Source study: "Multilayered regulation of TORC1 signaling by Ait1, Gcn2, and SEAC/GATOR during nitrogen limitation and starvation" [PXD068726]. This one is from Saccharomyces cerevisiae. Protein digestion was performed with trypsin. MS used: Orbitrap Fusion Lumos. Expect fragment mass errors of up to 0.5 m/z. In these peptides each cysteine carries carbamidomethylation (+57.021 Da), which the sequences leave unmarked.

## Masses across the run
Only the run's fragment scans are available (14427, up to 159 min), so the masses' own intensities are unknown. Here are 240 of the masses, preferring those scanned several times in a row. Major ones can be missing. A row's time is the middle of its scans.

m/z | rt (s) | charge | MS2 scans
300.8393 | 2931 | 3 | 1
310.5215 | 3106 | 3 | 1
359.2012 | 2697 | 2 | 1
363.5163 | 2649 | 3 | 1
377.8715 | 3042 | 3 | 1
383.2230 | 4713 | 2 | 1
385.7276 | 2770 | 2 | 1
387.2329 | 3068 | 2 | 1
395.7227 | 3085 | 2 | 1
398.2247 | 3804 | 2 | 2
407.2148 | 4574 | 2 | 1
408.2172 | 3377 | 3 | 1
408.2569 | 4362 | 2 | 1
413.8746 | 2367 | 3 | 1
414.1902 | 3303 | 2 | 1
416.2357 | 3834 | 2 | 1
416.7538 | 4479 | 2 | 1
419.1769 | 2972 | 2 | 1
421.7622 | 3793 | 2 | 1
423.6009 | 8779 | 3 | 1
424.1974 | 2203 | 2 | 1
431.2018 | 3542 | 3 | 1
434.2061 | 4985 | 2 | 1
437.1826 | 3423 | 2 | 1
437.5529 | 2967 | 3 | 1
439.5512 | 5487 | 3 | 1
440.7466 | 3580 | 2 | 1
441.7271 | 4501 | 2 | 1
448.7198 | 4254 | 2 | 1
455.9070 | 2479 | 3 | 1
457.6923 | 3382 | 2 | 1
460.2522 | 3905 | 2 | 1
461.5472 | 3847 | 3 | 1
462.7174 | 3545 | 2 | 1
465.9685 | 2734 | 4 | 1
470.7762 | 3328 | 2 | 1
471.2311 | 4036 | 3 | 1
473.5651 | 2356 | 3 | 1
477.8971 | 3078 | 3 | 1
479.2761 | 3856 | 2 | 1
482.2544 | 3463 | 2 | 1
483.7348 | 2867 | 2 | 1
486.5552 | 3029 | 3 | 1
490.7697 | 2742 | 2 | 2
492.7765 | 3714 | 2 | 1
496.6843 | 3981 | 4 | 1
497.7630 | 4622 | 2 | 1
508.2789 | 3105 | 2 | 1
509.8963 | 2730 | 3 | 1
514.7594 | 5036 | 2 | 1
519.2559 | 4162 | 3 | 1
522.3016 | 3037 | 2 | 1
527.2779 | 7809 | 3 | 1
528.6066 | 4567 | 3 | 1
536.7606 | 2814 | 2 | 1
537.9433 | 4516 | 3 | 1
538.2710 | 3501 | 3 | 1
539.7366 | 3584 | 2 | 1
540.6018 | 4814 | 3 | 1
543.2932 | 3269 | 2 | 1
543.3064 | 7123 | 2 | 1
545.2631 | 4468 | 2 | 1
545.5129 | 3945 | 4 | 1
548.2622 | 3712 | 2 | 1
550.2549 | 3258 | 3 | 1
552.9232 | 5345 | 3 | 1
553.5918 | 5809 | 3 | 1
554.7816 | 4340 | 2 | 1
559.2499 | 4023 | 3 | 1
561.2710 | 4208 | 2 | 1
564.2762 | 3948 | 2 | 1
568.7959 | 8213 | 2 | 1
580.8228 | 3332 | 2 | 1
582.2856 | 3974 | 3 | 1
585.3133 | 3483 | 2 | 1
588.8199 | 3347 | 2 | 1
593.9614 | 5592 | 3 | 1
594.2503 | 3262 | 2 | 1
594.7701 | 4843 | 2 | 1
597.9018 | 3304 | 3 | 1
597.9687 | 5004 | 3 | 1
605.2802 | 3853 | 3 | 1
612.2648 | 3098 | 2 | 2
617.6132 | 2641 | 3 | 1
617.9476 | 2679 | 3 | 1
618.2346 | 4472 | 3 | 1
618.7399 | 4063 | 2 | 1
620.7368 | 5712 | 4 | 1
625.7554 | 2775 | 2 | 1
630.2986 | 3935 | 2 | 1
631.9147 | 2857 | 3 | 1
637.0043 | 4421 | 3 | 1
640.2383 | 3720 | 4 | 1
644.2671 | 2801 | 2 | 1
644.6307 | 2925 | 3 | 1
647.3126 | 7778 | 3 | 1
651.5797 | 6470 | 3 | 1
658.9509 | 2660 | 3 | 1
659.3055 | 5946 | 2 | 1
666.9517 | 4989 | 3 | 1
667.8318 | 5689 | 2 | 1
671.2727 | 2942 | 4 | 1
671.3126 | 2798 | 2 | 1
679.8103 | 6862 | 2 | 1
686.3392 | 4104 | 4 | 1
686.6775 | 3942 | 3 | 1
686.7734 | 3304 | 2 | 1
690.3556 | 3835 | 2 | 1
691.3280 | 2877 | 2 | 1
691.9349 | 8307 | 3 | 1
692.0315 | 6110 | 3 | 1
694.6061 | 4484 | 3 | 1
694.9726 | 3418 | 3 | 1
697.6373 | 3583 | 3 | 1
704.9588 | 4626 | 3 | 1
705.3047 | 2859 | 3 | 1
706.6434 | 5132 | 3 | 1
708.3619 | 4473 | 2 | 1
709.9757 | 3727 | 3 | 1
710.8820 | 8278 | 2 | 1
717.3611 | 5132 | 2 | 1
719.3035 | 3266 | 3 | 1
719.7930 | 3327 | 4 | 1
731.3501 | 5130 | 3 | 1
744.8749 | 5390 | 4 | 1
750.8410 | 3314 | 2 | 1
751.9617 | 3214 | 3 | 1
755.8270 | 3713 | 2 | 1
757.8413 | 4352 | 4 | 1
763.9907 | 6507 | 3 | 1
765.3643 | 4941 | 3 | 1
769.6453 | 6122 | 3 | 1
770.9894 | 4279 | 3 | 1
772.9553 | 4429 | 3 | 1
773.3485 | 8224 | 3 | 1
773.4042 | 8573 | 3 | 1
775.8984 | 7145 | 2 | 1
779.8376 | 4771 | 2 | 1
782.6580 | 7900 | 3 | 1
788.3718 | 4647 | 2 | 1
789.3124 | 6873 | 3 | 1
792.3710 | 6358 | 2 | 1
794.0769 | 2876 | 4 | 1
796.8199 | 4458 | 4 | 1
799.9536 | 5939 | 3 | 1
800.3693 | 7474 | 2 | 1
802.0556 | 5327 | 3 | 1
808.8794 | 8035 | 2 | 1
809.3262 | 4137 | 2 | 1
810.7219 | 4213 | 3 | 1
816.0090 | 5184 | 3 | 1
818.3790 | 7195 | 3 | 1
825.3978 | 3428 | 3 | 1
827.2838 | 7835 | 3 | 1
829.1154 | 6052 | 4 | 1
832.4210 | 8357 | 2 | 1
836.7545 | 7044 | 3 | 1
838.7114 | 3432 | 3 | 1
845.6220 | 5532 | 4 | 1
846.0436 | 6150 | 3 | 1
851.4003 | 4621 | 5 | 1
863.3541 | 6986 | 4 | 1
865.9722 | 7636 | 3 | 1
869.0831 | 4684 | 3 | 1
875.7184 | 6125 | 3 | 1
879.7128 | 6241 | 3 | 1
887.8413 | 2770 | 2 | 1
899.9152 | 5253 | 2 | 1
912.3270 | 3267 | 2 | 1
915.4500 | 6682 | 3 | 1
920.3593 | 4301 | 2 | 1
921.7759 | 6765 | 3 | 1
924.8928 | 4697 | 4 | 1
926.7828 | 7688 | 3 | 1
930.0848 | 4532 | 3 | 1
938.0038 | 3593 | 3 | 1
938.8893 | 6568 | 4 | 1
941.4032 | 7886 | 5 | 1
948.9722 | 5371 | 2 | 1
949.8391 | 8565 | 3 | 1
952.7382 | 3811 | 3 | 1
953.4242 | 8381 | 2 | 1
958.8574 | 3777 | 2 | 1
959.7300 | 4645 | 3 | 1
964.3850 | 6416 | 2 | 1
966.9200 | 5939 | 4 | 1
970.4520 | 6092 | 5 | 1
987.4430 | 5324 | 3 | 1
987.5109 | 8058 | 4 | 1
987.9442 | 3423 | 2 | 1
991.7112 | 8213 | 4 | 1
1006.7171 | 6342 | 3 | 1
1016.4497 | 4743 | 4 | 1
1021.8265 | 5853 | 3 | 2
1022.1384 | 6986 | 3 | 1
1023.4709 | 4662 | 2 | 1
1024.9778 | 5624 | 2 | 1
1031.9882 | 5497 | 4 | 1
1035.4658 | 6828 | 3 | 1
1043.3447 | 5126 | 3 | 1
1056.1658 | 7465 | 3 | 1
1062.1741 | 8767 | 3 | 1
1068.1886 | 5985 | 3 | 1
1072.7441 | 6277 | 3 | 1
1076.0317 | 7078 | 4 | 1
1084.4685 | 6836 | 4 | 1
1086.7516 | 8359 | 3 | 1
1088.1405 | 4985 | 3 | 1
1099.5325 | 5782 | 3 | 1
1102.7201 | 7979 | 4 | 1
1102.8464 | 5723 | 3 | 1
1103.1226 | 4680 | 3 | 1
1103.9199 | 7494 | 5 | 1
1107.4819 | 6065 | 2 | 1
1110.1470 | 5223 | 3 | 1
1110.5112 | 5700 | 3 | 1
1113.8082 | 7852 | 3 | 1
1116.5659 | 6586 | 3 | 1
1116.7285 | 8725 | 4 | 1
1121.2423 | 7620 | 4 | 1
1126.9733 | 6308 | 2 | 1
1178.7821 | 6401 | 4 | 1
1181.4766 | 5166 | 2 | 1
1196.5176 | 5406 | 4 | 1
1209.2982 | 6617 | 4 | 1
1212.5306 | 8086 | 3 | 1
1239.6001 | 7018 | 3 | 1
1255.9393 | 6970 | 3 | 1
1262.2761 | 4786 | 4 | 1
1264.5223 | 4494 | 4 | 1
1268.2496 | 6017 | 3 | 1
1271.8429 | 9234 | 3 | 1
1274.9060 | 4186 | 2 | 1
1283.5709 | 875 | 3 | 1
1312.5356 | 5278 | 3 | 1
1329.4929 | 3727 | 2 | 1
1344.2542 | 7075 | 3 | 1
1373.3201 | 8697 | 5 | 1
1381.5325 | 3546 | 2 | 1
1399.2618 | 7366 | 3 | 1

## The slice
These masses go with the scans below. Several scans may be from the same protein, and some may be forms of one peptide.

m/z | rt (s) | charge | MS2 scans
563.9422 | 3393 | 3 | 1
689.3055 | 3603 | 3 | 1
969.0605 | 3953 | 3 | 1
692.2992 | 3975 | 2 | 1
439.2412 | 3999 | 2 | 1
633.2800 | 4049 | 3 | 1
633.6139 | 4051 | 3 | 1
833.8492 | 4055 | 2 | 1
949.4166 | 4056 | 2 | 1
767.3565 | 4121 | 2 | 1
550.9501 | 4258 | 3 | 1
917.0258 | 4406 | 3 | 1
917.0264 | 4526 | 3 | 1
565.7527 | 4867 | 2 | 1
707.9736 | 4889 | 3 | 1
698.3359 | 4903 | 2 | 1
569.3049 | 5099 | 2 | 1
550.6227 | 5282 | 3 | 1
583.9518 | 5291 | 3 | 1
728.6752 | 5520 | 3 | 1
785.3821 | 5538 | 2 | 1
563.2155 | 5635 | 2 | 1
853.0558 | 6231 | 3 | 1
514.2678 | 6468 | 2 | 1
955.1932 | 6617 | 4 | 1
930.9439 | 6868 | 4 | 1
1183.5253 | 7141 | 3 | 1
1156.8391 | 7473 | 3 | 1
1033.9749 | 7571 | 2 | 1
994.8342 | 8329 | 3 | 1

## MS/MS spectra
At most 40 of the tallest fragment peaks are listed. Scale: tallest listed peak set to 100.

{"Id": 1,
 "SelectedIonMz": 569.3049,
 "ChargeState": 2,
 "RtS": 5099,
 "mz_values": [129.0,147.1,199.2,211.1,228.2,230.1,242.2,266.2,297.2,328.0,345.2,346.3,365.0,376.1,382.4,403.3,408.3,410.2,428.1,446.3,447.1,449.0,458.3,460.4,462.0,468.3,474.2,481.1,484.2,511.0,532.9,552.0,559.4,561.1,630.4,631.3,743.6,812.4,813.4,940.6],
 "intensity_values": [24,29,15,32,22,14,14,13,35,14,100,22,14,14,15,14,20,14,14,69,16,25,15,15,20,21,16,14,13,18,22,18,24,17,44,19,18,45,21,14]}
Fragment annotation: y1 +K at 147.1 | y3 +PT at 345.2 | y4 +T at 446.3 | y5 +I at 559.4 | y6 +A at 630.4 | y7 +I at 743.6 | b2 +VQ at 228.2 | y1-H2O at 129.0 | y8-H3PO4 at 812.4 | y9-H3PO4 at 940.6 | b2-NH3 at 211.1 | b3-H3PO4 at 297.2 | b4-H3PO4 at 410.2 | y4+i at 447.1 | y6+i at 631.3 | y8-H3PO4+i at 813.4
ID: VQS[+79.9663]IAITPTK
Confidence: very high, 99%
From: Guanine nucleotide exchange factor LTE1 (LTE1, P07866)

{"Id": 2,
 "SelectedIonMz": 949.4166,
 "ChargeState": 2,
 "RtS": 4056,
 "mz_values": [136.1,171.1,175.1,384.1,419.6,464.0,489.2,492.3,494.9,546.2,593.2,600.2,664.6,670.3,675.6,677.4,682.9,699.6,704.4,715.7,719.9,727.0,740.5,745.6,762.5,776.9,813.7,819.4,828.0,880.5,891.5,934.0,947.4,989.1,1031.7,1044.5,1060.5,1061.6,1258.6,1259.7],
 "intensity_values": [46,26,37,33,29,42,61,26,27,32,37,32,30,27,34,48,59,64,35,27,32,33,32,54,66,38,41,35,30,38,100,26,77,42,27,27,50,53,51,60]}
Fragment annotation: y1 +R at 175.1 | y4 +AYH at 546.2 | y5 +E at 675.6 | y6 +S at 762.5 | y8 +GQ at 947.4 | y9 +L at 1060.5 | y11 +PT at 1258.6 | y12-H3PO4²⁺ at 664.6 | b16-H3PO4²⁺ at 813.7 | imm Y at 136.1
ID: ESQGAS[+79.9663]PTLGQSEAYHR
Confidence: high, 90%
Other possibilities: ES[+79.9663]QGASPTLGQSEAYHR (very low, 5%)
From: J protein JJJ2 (JJJ2, P46997)

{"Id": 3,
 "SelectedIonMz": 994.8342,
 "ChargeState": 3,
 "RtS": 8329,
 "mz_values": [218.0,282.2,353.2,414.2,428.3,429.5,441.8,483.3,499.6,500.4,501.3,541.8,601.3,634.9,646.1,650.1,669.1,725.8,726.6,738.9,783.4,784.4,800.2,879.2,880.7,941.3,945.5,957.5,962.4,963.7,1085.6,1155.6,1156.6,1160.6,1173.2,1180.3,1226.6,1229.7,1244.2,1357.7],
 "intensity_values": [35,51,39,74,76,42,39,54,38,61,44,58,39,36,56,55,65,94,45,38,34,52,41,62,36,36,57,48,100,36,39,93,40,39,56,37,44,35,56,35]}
Fragment annotation: y4 at 500.4 | y5 +T at 601.3 | y9 at 945.5 | y11 +PL at 1155.6 | y13 +TT at 1357.7 | b7 at 784.4 | b22-H3PO4²⁺ at 1085.6 | y11+i at 1156.6
ID: AFLS[+79.9663]PSTQLVPTNTSTTPLSGSLTPNNR selected as M+1
Confidence: low, 55%
Other possibilities: AFLSPS[+79.9663]TQLVPTNTSTTPLSGSLTPNNR selected as M+1 (very low, 10%); AFLSPST[+79.9663]QLVPTNTSTTPLSGSLTPNNR selected as M+1 (very low, 5%)
From: Membrane-anchored lipid-binding protein YSP2 (YSP2, Q06681), if the peptide is right

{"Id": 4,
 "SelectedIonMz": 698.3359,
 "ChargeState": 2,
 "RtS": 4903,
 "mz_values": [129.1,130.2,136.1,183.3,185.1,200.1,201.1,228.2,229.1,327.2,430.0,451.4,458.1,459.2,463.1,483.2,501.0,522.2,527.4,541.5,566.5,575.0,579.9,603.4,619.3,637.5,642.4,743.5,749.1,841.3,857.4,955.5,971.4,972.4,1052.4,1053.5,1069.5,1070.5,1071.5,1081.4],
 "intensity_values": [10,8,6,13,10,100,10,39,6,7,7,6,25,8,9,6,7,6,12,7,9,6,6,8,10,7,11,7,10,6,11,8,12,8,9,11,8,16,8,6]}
Fragment annotation: y4 at 458.1 | y7 +TDS[+79.9663] at 841.3 | y8 +N at 955.5 | y9 +N at 1069.5 | b2 +NI at 228.2 | b3 +V at 327.2 | y1-H2O at 129.1 | y6-H3PO4 at 642.4 | y7-H3PO4 at 743.5 | y8-H3PO4 at 857.4 | y9-H3PO4 at 971.4 | y9-NH3 at 1052.4 | y10-H3PO4 at 1070.5 | a2 at 200.1 | y5-H3PO4 or a5 at 527.4 | y4+i at 459.2 | y9-H3PO4+i at 972.4 | y10-H3PO4+i at 1071.5
ID: NIVNNTDS[+79.9663]PTLK
Confidence: high, 95%
From: Guanine nucleotide exchange factor LTE1 (LTE1, P07866)

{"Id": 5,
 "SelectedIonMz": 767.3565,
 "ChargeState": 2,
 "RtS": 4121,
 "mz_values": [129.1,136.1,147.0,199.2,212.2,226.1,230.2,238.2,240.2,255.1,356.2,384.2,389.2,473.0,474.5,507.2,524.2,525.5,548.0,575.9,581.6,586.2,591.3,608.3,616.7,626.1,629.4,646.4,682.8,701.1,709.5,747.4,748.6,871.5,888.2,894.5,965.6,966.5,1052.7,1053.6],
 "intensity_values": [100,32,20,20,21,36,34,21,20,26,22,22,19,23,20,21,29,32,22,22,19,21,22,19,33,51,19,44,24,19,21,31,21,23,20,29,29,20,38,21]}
Fragment annotation: y1 +K at 147.0 | y3 +NK at 389.2 | y6 +GSL at 646.4 | y7 +T at 747.4 | y8 +F at 894.5 | y9 +A at 965.6 | y10 +S at 1052.7 | y11²⁺ +E at 591.3 | b8 at 888.2 | y1-H2O at 129.1 | y6-NH3 at 629.4 | y12-H3PO4²⁺ at 626.1 | y13-H3PO4²⁺ at 682.8 | b3-H3PO4 at 255.1 | b4-H3PO4 at 384.2 | y9+i at 966.5 | y10+i at 1053.6
ID: ANS[+79.9663]ESAFTGSLNKK
Confidence: very high, 98%
From: Guanine nucleotide exchange factor LTE1 (LTE1, P07866)

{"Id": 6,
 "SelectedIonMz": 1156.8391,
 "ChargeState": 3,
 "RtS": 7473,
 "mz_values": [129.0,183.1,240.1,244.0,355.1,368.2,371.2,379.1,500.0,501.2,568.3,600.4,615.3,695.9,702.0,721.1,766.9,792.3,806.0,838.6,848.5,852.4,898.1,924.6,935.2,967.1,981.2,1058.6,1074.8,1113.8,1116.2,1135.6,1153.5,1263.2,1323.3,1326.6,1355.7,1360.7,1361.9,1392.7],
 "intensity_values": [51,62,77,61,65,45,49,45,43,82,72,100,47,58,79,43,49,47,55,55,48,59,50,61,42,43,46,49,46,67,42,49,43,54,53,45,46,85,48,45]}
Fragment annotation: y4 at 501.2 | y5 +V at 600.4 | y10 at 1135.6 | y12 +PQ at 1360.7 | y14²⁺ +TA at 766.9 | y16²⁺ +DM[+15.9949] at 898.1 | y23²⁺ at 1326.6 | y12+i at 1361.9
ID: FGASEASS[+79.9663]PYGQS[+79.9663]MLDM[+15.9949]TAPQPTSHIVPTQR selected as M+1
Confidence: very low, 20%
Other possibilities: FGAS[+79.9663]EASS[+79.9663]PYGQSMLDM[+15.9949]TAPQPTSHIVPTQR selected as M+1 (very low, 15%); FGASEAS[+79.9663]S[+79.9663]PYGQSMLDM[+15.9949]TAPQPTSHIVPTQR selected as M+1 (very low, 15%); FGASEASS[+79.9663]PY[+79.9663]GQSMLDM[+15.9949]TAPQPTSHIVPTQR selected as M+1 (very low, 10%)
From: SED5-binding protein 3 (SFB3, P38810), if the peptide is right

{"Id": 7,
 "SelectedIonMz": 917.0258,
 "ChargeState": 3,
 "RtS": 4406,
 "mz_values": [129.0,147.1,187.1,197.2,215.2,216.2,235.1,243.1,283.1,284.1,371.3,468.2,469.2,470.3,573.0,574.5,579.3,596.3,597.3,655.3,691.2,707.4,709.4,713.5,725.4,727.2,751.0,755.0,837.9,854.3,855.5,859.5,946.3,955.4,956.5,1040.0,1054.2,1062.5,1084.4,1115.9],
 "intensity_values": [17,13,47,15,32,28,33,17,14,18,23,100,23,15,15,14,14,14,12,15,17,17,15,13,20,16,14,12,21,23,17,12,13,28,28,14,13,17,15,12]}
Fragment annotation: y1 +K at 147.1 | y3 +HS at 371.3 | y4 +P at 468.2 | y5 +E at 597.3 | y6 +Q at 725.4 | y7 +E at 854.3 | y8 +T at 955.4 | y9 +E at 1084.4 | b2 +IT at 215.2 | y1-H2O at 129.0 | y5-H2O at 579.3 | y6-H2O at 707.4 | b2-H2O at 197.2 | a2 at 187.1 | y4²⁺ or b5-H3PO4²⁺ at 235.1
ID: ITS[+79.9663]QGDLEADGS[+79.9663]SDEETEQEPHSK
Confidence: very low, 25%
Other possibilities: ITSQGDLEADGS[+79.9663]S[+79.9663]DEETEQEPHSK (very low, 25%); ITS[+79.9663]QGDLEADGSS[+79.9663]DEETEQEPHSK (very low, 20%); IT[+79.9663]S[+79.9663]QGDLEADGSSDEETEQEPHSK (very low, 5%)
From: Vacuolar transporter chaperone complex subunit 2 (VTC2, P43585), if the peptide is right

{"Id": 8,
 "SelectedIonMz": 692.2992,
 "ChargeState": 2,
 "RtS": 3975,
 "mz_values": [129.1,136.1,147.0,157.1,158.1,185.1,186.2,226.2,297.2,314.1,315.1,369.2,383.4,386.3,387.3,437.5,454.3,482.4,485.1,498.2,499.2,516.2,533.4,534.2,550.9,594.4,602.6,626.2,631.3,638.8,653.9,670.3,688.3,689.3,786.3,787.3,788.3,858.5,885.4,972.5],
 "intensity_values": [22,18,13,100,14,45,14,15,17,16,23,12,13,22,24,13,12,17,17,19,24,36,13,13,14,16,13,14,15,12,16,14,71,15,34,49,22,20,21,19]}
Fragment annotation: y1 +K at 147.0 | y4 +GNS[+79.9663] at 485.1 | y7 +GDE at 786.3 | y8 +V at 885.4 | b2 +AL at 185.1 | b5 +ENA at 499.2 | y1-H2O at 129.1 | y4-H3PO4 at 387.3 | y5-H3PO4 at 516.2 | y6-H3PO4 at 631.3 | y7-H3PO4 at 688.3 | y8-H3PO4 at 787.3 | y9-H3PO4 at 858.5 | y10-H3PO4 at 972.5 | a2 at 157.1 | y2-NH3 or b3-NH3 at 297.2 | y2 or b3 at 314.1 | y7-H3PO4+i at 689.3 | y8-H3PO4+i at 788.3
ID: ALENAVGDEGNS[+79.9663]K
Confidence: very high, 99%
From: Membrane-anchored lipid-binding protein YSP2 (YSP2, Q06681)

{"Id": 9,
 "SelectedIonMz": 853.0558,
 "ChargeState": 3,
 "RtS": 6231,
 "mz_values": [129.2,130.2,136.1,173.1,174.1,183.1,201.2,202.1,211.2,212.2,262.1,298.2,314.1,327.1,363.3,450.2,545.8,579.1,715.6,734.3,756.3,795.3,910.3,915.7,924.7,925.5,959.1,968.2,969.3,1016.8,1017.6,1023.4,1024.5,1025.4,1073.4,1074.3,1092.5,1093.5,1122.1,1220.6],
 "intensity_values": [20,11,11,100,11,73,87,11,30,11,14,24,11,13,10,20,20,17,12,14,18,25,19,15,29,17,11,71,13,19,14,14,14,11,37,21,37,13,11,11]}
Fragment annotation: y2 +DK at 262.1 | y3 +T at 363.3 | y4 +S at 450.2 | y5 +E at 579.1 | y7 +SE at 795.3 | y8 +D at 910.3 | y9 +I at 1023.4 | y18²⁺ at 1016.8 | y19²⁺ +I at 1073.4 | y20²⁺ +P at 1122.1 | b2 +SI at 201.2 | b3 +L at 314.1 | y1-H2O at 129.2 | y10-H3PO4 at 1092.5 | y18-H3PO4²⁺ at 968.2 | y19-H3PO4²⁺ at 1024.5 | b2-H2O at 183.1 | a2 at 173.1 | y11-H3PO4 or b12-H2O at 1220.6 | y10-H3PO4+i at 1093.5
ID: SILPISPNDADDKS[+79.9663]IDSEESTDK selected as M+1
Confidence: moderate, 80%
Other possibilities: SILPIS[+79.9663]PNDADDKSIDSEESTDK selected as M+1 (very low, 20%)
From: Conserved oligomeric Golgi complex subunit 3 (COG3, P40094)

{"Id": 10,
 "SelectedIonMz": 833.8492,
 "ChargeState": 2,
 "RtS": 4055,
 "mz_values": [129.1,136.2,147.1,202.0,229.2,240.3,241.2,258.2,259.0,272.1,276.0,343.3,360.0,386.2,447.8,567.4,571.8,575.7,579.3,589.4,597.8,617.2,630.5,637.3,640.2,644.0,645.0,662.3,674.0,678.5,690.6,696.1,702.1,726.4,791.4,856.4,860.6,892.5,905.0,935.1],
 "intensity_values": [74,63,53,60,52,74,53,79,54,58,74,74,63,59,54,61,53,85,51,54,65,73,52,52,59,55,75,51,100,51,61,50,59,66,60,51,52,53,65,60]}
Fragment annotation: y1 +K at 147.1 | y5 at 662.3 | y6 +E at 791.4 | y1-H2O at 129.1 | b5-NH3 at 617.2 | y2 or b2 at 276.0
ID: DCTEQEIEEEQEK
Confidence: low, 60%
From: U3 small nucleolar RNA-associated protein 13 (UTP13, Q05946), if the peptide is right

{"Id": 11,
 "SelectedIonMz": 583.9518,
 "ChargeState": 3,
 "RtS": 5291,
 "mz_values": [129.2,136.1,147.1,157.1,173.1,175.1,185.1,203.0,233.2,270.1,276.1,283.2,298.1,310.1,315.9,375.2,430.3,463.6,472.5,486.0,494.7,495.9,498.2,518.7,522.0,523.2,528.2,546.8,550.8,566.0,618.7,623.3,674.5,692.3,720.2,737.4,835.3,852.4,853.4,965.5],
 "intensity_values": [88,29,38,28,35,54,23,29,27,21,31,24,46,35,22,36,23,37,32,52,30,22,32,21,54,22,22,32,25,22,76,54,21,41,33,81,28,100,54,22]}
Fragment annotation: none made
ID: unidentified

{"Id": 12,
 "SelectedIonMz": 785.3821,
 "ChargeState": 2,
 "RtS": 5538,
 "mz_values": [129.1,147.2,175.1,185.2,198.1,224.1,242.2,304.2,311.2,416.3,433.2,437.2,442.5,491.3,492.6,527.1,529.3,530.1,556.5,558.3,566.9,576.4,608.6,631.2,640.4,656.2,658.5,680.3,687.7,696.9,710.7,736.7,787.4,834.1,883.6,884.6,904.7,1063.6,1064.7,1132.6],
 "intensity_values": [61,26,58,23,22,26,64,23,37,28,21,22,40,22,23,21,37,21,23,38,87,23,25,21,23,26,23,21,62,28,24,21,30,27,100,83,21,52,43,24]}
Fragment annotation: y1 +R at 175.1 | y3 +LQ at 416.3 | y4 +I at 529.3 | y5 +E at 658.5 | y7 +PQ at 883.6 | y7²⁺ at 442.5 | b2 +IK at 242.2 | y5-H2O at 640.4 | y9-H3PO4 at 1063.6 | b2-H2O at 224.1 | b3-H3PO4 at 311.2 | prec-H3PO4²⁺ at 736.7
ID: IKS[+79.9663]PT[+79.9663]PQEILQR
Confidence: very high, 99%
From: Chromatin modification-related protein EAF1 (EAF1, Q06337)

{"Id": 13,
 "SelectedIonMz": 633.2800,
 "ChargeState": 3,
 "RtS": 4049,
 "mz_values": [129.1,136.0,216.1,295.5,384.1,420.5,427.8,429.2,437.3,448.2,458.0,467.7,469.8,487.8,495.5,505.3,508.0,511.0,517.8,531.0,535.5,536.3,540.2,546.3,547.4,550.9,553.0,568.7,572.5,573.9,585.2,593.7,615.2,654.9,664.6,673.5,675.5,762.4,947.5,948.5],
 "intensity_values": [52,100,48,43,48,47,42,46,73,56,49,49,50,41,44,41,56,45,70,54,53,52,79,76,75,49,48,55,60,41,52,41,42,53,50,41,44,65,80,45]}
Fragment annotation: y4 at 546.3 | y5 +E at 675.5 | y6 +S at 762.4 | y8 +GQ at 947.5 | y9²⁺ +L at 531.0 | y11³⁺ +PT at 420.5 | y12²⁺ +S at 673.5 | b5 at 553.0 | b11²⁺ at 568.7 | b4-H3PO4 at 384.1 | imm Y at 136.0 | y8+i at 948.5
ID: ES[+79.9663]QGASPTLGQSEAYHR
Confidence: low, 40%
Other possibilities: ESQGAS[+79.9663]PTLGQSEAYHR (very low, 35%); ESQGASPT[+79.9663]LGQSEAYHR (very low, 15%)
From: J protein JJJ2 (JJJ2, P46997)

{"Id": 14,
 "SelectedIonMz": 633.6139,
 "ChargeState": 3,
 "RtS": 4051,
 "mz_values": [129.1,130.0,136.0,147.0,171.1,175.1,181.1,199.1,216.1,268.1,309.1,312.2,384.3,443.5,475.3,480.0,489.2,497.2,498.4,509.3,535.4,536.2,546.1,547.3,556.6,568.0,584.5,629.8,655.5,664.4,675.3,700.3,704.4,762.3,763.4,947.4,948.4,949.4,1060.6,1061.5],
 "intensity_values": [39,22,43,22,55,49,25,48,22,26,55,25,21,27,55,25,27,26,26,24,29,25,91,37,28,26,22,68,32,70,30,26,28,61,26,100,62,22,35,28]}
Fragment annotation: y1 +R at 175.1 | y2 +H at 312.2 | y3 +Y at 475.3 | y4 +A at 546.1 | y5 +E at 675.3 | y6 +S at 762.3 | y8 +GQ at 947.4 | y9 +L at 1060.6 | y11²⁺ +PT at 629.8 | y12-H3PO4²⁺ at 664.4 | y12-H2O²⁺ at 704.4 | y13-H3PO4²⁺ at 700.3 | b2-H2O at 199.1 | imm Y at 136.0 | y6+i at 763.4 | y8+i at 948.4 | y9+i at 1061.5
ID: ESQGAS[+79.9663]PTLGQSEAYHR selected as M+1
Confidence: high, 90%
Other possibilities: ES[+79.9663]QGASPTLGQSEAYHR selected as M+1 (very low, 10%)
From: J protein JJJ2 (JJJ2, P46997)

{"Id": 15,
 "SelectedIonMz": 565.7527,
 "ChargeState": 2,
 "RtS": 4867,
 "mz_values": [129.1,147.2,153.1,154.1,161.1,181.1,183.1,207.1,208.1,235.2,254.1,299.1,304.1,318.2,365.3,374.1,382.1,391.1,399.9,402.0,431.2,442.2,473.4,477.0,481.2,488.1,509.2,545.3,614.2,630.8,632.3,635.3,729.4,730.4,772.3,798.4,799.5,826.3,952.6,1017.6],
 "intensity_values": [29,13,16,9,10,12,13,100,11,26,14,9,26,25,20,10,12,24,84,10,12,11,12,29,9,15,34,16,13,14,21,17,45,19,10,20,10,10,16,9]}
Fragment annotation: y1 +K at 147.2 | y3 +GN at 318.2 | y4 +L at 431.2 | y5 +N at 545.3 | y6 +S at 632.3 | y7 +P at 729.4 | y7²⁺ at 365.3 | b2 +SF at 235.2 | b3 +S[+79.9663] at 402.0 | y1-H2O at 129.1 | y8-H3PO4 at 798.4 | y8-H3PO4²⁺ at 399.9 | y9-H3PO4²⁺ at 473.4 | b3-H3PO4 at 304.1 | b4-H2O at 481.2 | b5-H3PO4 at 488.1 | b8-H3PO4 at 772.3 | a2 at 207.1 | a3 at 374.1 | y7+i at 730.4 | y8-H3PO4+i at 799.5
ID: SFS[+79.9663]PSNLGNK
Confidence: very high, 99%
From: Membrane-anchored lipid-binding protein YSP2 (YSP2, Q06681)

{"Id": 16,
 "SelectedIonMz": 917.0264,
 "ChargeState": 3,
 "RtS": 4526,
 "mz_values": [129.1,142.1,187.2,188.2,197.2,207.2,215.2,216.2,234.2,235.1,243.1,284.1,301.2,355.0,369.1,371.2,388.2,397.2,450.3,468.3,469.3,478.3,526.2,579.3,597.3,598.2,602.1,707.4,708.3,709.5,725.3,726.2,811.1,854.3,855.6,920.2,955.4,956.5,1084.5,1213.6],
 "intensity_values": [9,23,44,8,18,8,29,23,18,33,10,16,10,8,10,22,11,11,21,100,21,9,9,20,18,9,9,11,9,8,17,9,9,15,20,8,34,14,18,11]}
Fragment annotation: y2 +SK at 234.2 | y3 +H at 371.2 | y4 +P at 468.3 | y4²⁺ at 235.1 | y5 +E at 597.3 | y6 +Q at 725.3 | y7 +E at 854.3 | y8 +T at 955.4 | y8²⁺ at 478.3 | y9 +E at 1084.5 | y10 +E at 1213.6 | b2 +IT at 215.2 | b6 at 602.1 | y1-H2O at 129.1 | y4-H2O at 450.3 | y6-H2O at 707.4 | b2-H2O at 197.2 | b3-H2O at 284.1 | a2 at 187.2 | y4+i at 469.3 | y5+i at 598.2 | y6+i at 726.2 | y8+i at 956.5
ID: ITSQGDLEADGS[+79.9663]S[+79.9663]DEETEQEPHSK
Confidence: moderate, 80%
Other possibilities: ITS[+79.9663]QGDLEADGS[+79.9663]SDEETEQEPHSK (very low, 10%); ITS[+79.9663]QGDLEADGSS[+79.9663]DEETEQEPHSK (very low, 5%)
From: Vacuolar transporter chaperone complex subunit 2 (VTC2, P43585)

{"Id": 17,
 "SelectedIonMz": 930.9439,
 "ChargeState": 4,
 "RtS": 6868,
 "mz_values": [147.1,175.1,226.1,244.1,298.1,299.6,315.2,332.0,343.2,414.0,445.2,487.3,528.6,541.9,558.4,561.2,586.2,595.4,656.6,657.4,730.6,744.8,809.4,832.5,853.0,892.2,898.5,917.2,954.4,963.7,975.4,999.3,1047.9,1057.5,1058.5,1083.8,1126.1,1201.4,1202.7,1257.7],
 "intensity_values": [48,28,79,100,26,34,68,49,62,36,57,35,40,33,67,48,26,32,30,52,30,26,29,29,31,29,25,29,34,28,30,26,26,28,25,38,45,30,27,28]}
Fragment annotation: y1 +K at 147.1 | y3 +QG at 332.0 | y4 +I at 445.2 | y5 +L at 558.4 | y6 +V at 657.4 | b2 +SS at 175.1 | b17²⁺ at 892.2 | b20²⁺ +SNE at 1057.5 | y8-H2O at 809.4 | b3-H2O at 244.1 | b4-H2O at 343.2 | b10-NH3 at 917.2
ID: SSSVPSSTNSHNLQNENSNEGNVS[+79.9663]LDNGLVLIQGK selected as M+1
Confidence: very low, 30%
Other possibilities: SSS[+79.9663]VPSSTNSHNLQNENSNEGNVSLDNGLVLIQGK selected as M+1 (very low, 15%); SSSVPSSTNSHNLQNENS[+79.9663]NEGNVSLDNGLVLIQGK selected as M+1 (very low, 10%); SSSVPSSTNSHNLQNENS[+79.9663]NEGNVSLDN[+0.9840]GLVLIQGK (very low, 5%)
From: Protein PSP1 (PSP1, P50896), if the peptide is right

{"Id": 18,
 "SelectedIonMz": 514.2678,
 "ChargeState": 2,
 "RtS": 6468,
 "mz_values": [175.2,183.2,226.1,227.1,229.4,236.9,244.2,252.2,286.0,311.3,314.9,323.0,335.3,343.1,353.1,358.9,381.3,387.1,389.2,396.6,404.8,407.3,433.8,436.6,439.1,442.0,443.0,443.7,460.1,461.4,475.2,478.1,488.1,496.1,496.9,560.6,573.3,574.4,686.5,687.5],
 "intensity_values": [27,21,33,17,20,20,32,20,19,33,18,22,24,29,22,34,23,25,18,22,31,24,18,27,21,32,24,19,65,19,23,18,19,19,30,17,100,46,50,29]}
Fragment annotation: y1 +R at 175.2 | y3 +LA at 358.9 | y4 +T at 460.1 | y5 +L at 573.3 | y6 +I at 686.5 | b2-H2O at 236.9 | b3-H3PO4 at 244.2 | y5+i at 574.4
ID: S[+79.9663]SSILTLAR
Confidence: moderate, 75%
Other possibilities: SS[+79.9663]SILTLAR (very low, 20%)
From: Conserved oligomeric Golgi complex subunit 3 (COG3, P40094)

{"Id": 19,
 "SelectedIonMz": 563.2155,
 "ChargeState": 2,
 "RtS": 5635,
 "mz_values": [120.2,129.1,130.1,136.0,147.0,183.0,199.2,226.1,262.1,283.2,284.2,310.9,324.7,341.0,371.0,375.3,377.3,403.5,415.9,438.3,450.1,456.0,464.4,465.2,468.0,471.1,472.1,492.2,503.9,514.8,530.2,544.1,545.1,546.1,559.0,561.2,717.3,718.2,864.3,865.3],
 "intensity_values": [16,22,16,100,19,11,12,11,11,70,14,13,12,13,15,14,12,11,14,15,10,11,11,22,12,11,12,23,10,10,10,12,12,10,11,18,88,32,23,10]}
Fragment annotation: y1 +K at 147.0 | y2 +D at 262.1 | y3 +D at 377.3 | y4 +D at 492.2 | b2 +YF at 310.9 | y1-H2O at 129.1 | y5-H3PO4 at 561.2 | y7-H3PO4 at 717.3 | a2 at 283.2 | b7 or y8-H3PO4 at 864.3 | imm F at 120.2 | y7-H3PO4+i at 718.2
ID: YFGVS[+79.9663]DDDK
Confidence: very high, 99%
From: Protein AIR2 (AIR2, Q12476)

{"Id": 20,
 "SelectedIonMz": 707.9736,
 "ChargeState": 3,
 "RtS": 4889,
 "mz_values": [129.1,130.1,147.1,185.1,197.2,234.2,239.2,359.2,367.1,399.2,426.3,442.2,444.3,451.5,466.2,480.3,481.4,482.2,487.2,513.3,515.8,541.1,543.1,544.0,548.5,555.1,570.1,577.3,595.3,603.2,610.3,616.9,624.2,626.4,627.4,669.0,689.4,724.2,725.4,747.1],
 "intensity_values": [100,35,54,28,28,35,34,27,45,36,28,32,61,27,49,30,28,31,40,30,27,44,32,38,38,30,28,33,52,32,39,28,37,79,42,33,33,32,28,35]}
Fragment annotation: y1 +K at 147.1 | y2 +S at 234.2 | y4 +PL at 444.3 | b2 +HT at 239.2 | b3 +Q at 367.1 | b4 +V at 466.2 | b5 +E at 595.3 | y1-H2O at 129.1 | y4-H2O at 426.3 | y5-H3PO4 at 513.3 | y6-H3PO4 or b11-H2O²⁺ at 626.4 | y6 or b6 at 724.2
ID: HTQVEEGDDEEELS[+79.9663]PLSK
Confidence: very high, 99%
From: Membrane-anchored lipid-binding protein YSP2 (YSP2, Q06681)

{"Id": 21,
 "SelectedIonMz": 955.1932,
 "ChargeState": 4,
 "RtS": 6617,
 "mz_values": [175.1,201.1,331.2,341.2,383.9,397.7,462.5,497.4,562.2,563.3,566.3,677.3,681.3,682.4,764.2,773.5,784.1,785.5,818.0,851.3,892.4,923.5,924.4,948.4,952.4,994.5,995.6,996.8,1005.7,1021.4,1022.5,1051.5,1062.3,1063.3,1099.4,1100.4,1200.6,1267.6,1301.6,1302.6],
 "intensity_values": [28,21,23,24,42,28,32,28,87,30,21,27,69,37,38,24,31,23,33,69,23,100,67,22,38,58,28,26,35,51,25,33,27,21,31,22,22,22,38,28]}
Fragment annotation: y1 +R at 175.1 | y5 at 562.2 | y6 +D at 677.3 | y7 +S at 764.2 | y8 +S at 851.3 | y9 +T at 952.4 | y10 +F at 1099.4 | y11 +T at 1200.6 | y12 +T at 1301.6 | y17²⁺ at 948.4 | y18²⁺ +D at 1005.7 | y19²⁺ +I at 1062.3 | b7 at 892.4 | b8 +E at 1021.4 | b5-H3PO4 at 566.3 | b6-H3PO4 at 681.3 | b6-H3PO4²⁺ at 341.2 | b7-H3PO4²⁺ at 397.7 | b8-H3PO4 at 923.5 | b8-H3PO4²⁺ at 462.5 | b9-H3PO4 at 994.5 | b10-H3PO4 at 1051.5 | b12-H3PO4 at 1267.6 | b4 or b9-H3PO4²⁺ at 497.4 | y5+i at 563.3 | b6-H3PO4+i at 682.4 | b8-H3PO4+i at 924.4 | b9-H3PO4+i at 995.6 | b8+i at 1022.5 | y10+i at 1100.4 | y12+i at 1302.6
ID: IRNIS[+79.9663]DLEAGTDTNDIDNTIHQTTFTSSDGTTQR
Confidence: very high, 99%
From: Probable ATP-dependent permease (ADP1, P25371)

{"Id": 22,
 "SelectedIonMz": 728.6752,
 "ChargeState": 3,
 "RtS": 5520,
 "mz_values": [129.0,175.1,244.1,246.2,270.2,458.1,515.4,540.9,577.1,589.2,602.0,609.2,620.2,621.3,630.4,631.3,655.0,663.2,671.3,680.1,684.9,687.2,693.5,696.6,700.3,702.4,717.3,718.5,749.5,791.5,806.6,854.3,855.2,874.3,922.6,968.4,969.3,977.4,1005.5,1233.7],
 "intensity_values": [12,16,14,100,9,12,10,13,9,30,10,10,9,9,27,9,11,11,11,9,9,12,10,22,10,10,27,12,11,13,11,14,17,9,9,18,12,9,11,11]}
Fragment annotation: y1 +R at 175.1 | y2 +A at 246.2 | y4 +PD at 458.1 | y6 +QM at 717.3 | y7 +H at 854.3 | y8 +N at 968.4 | b2 +RS at 244.1 | b5 +S[+79.9663]YI at 687.2 | b10²⁺ at 609.2 | y6-NH3 at 700.3 | a1 at 129.0 | y5 or b5-H3PO4 at 589.2 | y13²⁺ or b13-H3PO4²⁺ at 749.5 | b17²⁺ or b9-H3PO4 at 1005.5 | y8+i at 969.3
ID: RSS[+79.9663]YISDTLINHQMPDAR
Confidence: low, 60%
Other possibilities: RS[+79.9663]SYISDTLINHQMPDAR (very low, 20%); RSSYIS[+79.9663]DTLINHQMPDAR (very low, 10%)
From: Protein PSP1 (PSP1, P50896)

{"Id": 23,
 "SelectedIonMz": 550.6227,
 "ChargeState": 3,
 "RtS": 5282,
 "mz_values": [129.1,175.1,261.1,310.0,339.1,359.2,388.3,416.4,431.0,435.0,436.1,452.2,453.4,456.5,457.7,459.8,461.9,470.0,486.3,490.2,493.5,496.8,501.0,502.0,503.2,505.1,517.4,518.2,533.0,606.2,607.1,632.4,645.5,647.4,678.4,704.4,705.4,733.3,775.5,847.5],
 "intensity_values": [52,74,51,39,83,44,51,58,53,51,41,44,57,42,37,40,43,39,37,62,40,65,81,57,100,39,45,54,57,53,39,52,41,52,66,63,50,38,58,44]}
Fragment annotation: y1 +R at 175.1 | y3 +IQ at 416.4 | y5 +ES at 632.4 | y6 +T at 733.3 | y7 +N at 847.5 | b5 at 647.4 | b6 +G at 704.4 | a1 at 129.1 | prec-H3PO4³⁺ at 518.2
ID: RIS[+79.9663]PLGVNTESIQR
Confidence: very high, 99%
From: Chromatin modification-related protein EAF1 (EAF1, Q06337)

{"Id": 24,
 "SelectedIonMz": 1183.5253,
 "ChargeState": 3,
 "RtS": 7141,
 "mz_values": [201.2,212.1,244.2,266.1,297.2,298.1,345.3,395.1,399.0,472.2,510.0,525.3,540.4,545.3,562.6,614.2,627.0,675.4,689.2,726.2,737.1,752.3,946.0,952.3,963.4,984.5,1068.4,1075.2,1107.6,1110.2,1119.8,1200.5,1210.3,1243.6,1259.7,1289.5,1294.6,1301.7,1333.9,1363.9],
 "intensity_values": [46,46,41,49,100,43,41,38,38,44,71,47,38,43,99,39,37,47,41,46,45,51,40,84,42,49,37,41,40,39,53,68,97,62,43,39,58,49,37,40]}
Against scan 21, this peptide measures about 269.19 Da lighter. Shared peaks include scan 21's y9, y11 and y12. Shifted by that mass: scan 21's b8 to 752.3 (b6 here).
Fragment annotation: y9 at 952.3 | y11 +TF at 1200.5 | y12 +T at 1301.7 | y20²⁺ at 1119.8 | y25²⁺ at 1363.9 | b3 +NIS[+79.9663] at 395.1 | b4 +D at 510.0 | b6 +LE at 752.3 | b5-H3PO4 at 525.3
ID: NIS[+79.9663]DLEAGTDTNDIDNTIHQTTFTSSDGTTQR
Confidence: moderate, 65%
Other possibilities: NISDLEAGTDTNDIDNT[+79.9663]IHQTTFTSSDGTTQR (very low, 10%)
From: Probable ATP-dependent permease (ADP1, P25371), if the peptide is right

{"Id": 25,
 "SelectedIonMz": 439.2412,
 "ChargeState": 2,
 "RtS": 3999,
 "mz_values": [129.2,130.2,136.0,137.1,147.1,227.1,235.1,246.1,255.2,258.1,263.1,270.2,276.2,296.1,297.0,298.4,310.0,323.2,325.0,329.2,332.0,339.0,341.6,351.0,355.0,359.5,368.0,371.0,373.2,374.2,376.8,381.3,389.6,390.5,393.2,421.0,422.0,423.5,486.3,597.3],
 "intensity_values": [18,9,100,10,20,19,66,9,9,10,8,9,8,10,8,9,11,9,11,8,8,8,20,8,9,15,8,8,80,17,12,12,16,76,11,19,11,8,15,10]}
Fragment annotation: y1 +K at 147.1 | y2 +E at 276.2 | y3 +P at 373.2 | y4 +L at 486.3 | b2 +YV at 263.1 | y1-H2O at 129.2 | y2-H2O at 258.1 | y5-H2O at 597.3 | a2 at 235.1
ID: YVELPEK
Confidence: high, 90%
From: Pyrroline-5-carboxylate reductase (PRO3, P32263)

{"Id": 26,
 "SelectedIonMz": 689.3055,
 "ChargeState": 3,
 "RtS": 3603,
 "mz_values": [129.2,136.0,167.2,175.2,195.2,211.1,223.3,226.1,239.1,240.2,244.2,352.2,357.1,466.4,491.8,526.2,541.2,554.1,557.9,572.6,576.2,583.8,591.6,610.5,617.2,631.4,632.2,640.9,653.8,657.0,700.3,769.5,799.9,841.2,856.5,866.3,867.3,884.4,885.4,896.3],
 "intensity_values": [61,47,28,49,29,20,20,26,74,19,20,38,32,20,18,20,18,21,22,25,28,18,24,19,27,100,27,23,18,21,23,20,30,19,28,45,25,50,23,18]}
Fragment annotation: y1 +R at 175.2 | y5 at 631.4 | y7 +SS[+79.9663] at 885.4 | y8²⁺ +P at 491.8 | y14³⁺ at 572.6 | b2 +TH at 239.1 | b3 +I at 352.2 | b4 +N at 466.4 | b6²⁺ +CS at 357.1 | b10²⁺ at 591.6 | y3²⁺ or a2 at 211.1 | prec-H3PO4³⁺ at 657.0 | y5+i at 632.2
ID: THINCSQDKPSS[+79.9663]PLMDR
Confidence: high, 90%
Other possibilities: THINCSQDKPS[+79.9663]SPLMDR (very low, 5%)
From: Serine/threonine-protein kinase ELM1 (ELM1, P32801)

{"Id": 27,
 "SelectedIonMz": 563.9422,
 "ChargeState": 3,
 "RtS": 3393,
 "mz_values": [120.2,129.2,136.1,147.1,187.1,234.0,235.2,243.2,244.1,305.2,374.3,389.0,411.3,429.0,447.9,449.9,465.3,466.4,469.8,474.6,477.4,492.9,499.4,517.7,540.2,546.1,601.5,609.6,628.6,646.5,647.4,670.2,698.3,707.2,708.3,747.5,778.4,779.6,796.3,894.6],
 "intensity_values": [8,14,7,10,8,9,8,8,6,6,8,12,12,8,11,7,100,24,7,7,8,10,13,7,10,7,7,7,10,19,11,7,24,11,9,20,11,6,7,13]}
Against scan 5, the neutral mass is about 156.11 Da heavier. Recurring here: that scan's y1, y6, y7 and y8.
Fragment annotation: y1 +K at 147.1 | y6 at 646.5 | y7 +T at 747.5 | y7²⁺ at 374.3 | y8 +F at 894.6 | y8²⁺ at 447.9 | b7 at 796.3 | b4-H3PO4 at 411.3 | b5-H3PO4 at 540.2 | b6-H2O at 707.2 | b7-H3PO4 at 698.3 | b11-H3PO4²⁺ at 546.1 | a1 at 129.2 | imm F at 120.2
ID: RANS[+79.9663]ESAFTGSLNKK
Confidence: low, 60%
Other possibilities: RANSES[+79.9663]AFTGSLNKK (very low, 35%)
From: Guanine nucleotide exchange factor LTE1 (LTE1, P07866)

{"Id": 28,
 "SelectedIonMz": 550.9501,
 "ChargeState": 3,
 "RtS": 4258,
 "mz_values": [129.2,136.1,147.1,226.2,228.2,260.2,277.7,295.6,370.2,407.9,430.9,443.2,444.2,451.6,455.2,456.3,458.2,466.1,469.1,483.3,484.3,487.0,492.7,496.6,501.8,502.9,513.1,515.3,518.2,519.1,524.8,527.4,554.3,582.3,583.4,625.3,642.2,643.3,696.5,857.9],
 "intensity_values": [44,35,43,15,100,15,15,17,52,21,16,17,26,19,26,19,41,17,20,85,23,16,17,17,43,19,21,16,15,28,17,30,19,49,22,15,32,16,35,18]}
Against scan 4, this peptide measures about 255.17 Da heavier. The peaks in common include that scan's y4. Shifted by that mass: scan 4's b2 to 483.3 (b4 here), b3 to 582.3 (b5 here).
Fragment annotation: y1 +K at 147.1 | y2 +L at 260.2 | y4 +PT at 458.2 | y5 +S[+79.9663] at 625.3 | b3 +VRN at 370.2 | b4 +I at 483.3 | b5 +V at 582.3 | y6-H3PO4 at 642.2 | y8-H2O²⁺ at 469.1 | a2 at 228.2 | b12²⁺ or b6 at 696.5 | b4+i at 484.3 | b5+i at 583.4 | y6-H3PO4+i at 643.3
ID: VRNIVNNTDS[+79.9663]PTLK
Confidence: high, 95%
From: Guanine nucleotide exchange factor LTE1 (LTE1, P07866)

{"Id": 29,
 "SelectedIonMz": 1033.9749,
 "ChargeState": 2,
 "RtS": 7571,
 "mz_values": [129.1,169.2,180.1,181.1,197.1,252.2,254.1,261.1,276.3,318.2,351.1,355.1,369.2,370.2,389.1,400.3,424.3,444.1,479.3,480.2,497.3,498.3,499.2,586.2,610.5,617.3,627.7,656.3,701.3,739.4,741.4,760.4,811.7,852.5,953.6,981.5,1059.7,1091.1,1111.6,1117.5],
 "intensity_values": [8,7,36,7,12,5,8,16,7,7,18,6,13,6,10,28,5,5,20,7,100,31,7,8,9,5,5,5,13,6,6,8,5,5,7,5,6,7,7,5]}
Fragment annotation: y4 at 400.3 | y5 +P at 497.3 | y6 +L at 610.5 | y7 +E at 739.4 | y8 +I at 852.5 | y9 +E at 981.5 | b2 +LM[+15.9949] at 261.1 | b3 +G at 318.2 | y1-H2O at 129.1 | y5-H2O at 479.3 | b10-H3PO4 at 1117.5 | a4 at 389.1 | y5+i at 498.3
ID: LM[+15.9949]GVDS[+79.9663]EEEEIELPPGVK
Confidence: high, 90%
From: Vacuolar transporter chaperone complex subunit 2 (VTC2, P43585)

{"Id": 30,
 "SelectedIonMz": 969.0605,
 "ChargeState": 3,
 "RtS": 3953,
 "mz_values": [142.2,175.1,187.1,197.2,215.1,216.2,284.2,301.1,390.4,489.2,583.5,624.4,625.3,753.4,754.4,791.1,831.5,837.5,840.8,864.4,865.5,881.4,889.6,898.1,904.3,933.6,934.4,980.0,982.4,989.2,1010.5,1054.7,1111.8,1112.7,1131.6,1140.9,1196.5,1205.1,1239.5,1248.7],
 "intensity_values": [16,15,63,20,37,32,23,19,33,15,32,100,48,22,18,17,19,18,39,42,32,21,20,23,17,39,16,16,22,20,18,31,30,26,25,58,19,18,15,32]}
Fragment annotation: y1 +R at 175.1 | y3 +SK at 390.4 | y5 +PH at 624.4 | y6 +E at 753.4 | y7 +Q at 881.4 | y8 +E at 1010.5 | b2 +IT at 215.1 | y17-H3PO4²⁺ at 982.4 | b2-H2O at 197.2 | b3-H2O at 284.2 | a2 at 187.1 | b16²⁺ or y23³⁺ at 898.1 | y5+i at 625.3
ID: ITSQGDLEADGS[+79.9663]S[+79.9663]DEETEQEPHSKR
Confidence: low, 55%
Other possibilities: ITSQGDLEADGS[+79.9663]SDEET[+79.9663]EQEPHSKR (very low, 10%); ITSQGDLEADGSS[+79.9663]DEET[+79.9663]EQEPHSKR (very low, 10%)
From: Vacuolar transporter chaperone complex subunit 2 (VTC2, P43585), if the peptide is right

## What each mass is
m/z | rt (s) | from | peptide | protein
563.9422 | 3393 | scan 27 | RANS[+79.9663]ESAFTGSLNKK (site uncertain) | LTE1
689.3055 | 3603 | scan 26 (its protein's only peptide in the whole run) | THINCSQDKPSS[+79.9663]PLMDR (site uncertain) | ELM1 (rests on one peptide)
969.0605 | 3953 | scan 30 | ITSQGDLEADGS[+79.9663]S[+79.9663]DEETEQEPHSKR (uncertain) | VTC2, if the peptide is right
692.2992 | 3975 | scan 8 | ALENAVGDEGNS[+79.9663]K | YSP2
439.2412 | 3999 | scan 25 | YVELPEK | PRO3
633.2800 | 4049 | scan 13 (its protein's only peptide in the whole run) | ES[+79.9663]QGASPTLGQSEAYHR (site uncertain) | JJJ2 (rests on one peptide)
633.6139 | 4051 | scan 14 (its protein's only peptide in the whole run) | ESQGAS[+79.9663]PTLGQSEAYHR selected as M+1 (site uncertain) | JJJ2 (rests on one peptide)
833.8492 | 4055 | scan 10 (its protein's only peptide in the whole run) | DCTEQEIEEEQEK (uncertain) | UTP13, if the peptide is right (rests on one peptide)
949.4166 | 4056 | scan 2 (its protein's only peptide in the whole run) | ESQGAS[+79.9663]PTLGQSEAYHR (site uncertain) | JJJ2 (rests on one peptide)
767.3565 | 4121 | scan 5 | ANS[+79.9663]ESAFTGSLNKK | LTE1
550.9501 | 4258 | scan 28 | VRNIVNNTDS[+79.9663]PTLK | LTE1
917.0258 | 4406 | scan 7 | ITS[+79.9663]QGDLEADGS[+79.9663]SDEETEQEPHSK (only a guess) | VTC2, if the peptide is right
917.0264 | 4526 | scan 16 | ITSQGDLEADGS[+79.9663]S[+79.9663]DEETEQEPHSK (site uncertain) | VTC2
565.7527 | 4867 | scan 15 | SFS[+79.9663]PSNLGNK | YSP2
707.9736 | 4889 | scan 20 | HTQVEEGDDEEELS[+79.9663]PLSK | YSP2
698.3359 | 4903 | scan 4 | NIVNNTDS[+79.9663]PTLK | LTE1
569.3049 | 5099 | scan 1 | VQS[+79.9663]IAITPTK | LTE1
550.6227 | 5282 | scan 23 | RIS[+79.9663]PLGVNTESIQR | EAF1
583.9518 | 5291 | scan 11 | not assigned | -
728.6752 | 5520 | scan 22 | RSS[+79.9663]YISDTLINHQMPDAR (site uncertain) | PSP1
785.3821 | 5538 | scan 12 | IKS[+79.9663]PT[+79.9663]PQEILQR | EAF1
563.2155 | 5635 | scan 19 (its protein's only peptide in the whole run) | YFGVS[+79.9663]DDDK | AIR2 (rests on one peptide)
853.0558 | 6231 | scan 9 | SILPISPNDADDKS[+79.9663]IDSEESTDK selected as M+1 (site uncertain) | COG3
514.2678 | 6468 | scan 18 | S[+79.9663]SSILTLAR (site uncertain) | COG3
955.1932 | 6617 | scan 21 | IRNIS[+79.9663]DLEAGTDTNDIDNTIHQTTFTSSDGTTQR | ADP1
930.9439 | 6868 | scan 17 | SSSVPSSTNSHNLQNENSNEGNVS[+79.9663]LDNGLVLIQGK selected as M+1 (only a guess) | PSP1, if the peptide is right
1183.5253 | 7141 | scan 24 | NIS[+79.9663]DLEAGTDTNDIDNTIHQTTFTSSDGTTQR (uncertain) | ADP1, if the peptide is right
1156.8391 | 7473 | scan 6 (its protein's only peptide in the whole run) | FGASEASS[+79.9663]PYGQS[+79.9663]MLDM[+15.9949]TAPQPTSHIVPTQR selected as M+1 (only a guess) | SFB3, if the peptide is right (rests on one peptide)
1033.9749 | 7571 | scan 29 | LM[+15.9949]GVDS[+79.9663]EEEEIELPPGVK | VTC2
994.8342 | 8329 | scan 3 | AFLS[+79.9663]PSTQLVPTNTSTTPLSGSLTPNNR selected as M+1 (uncertain) | YSP2, if the peptide is right

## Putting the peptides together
- Scans 1, 4, 5, 27 and 28: 5 peptides of Guanine nucleotide exchange factor LTE1 (LTE1, P07866). These scans cover residues 680-693, 787-796 and 1025-1039 of its 1435 residues.
- Scans 8, 15 and 20: 3 peptides of Membrane-anchored lipid-binding protein YSP2 (YSP2, Q06681). These scans cover residues 346-363, 524-536 and 570-579 of its 1438 residues. Scan 3 may belong here too.
- Scans 9 and 18: 2 peptides of Conserved oligomeric Golgi complex subunit 3 (COG3, P40094). These scans cover residues 502-524 and 645-653 of its 801 residues.
- Scans 12 and 23: 2 peptides of Chromatin modification-related protein EAF1 (EAF1, Q06337). These scans cover residues 737-750 and 967-978 of its 982 residues.
- Scans 16 and 29: 2 peptides of Vacuolar transporter chaperone complex subunit 2 (VTC2, P43585). These scans cover residues 604-627 and 652-669 of its 828 residues. Scans 7 and 30 may belong here too.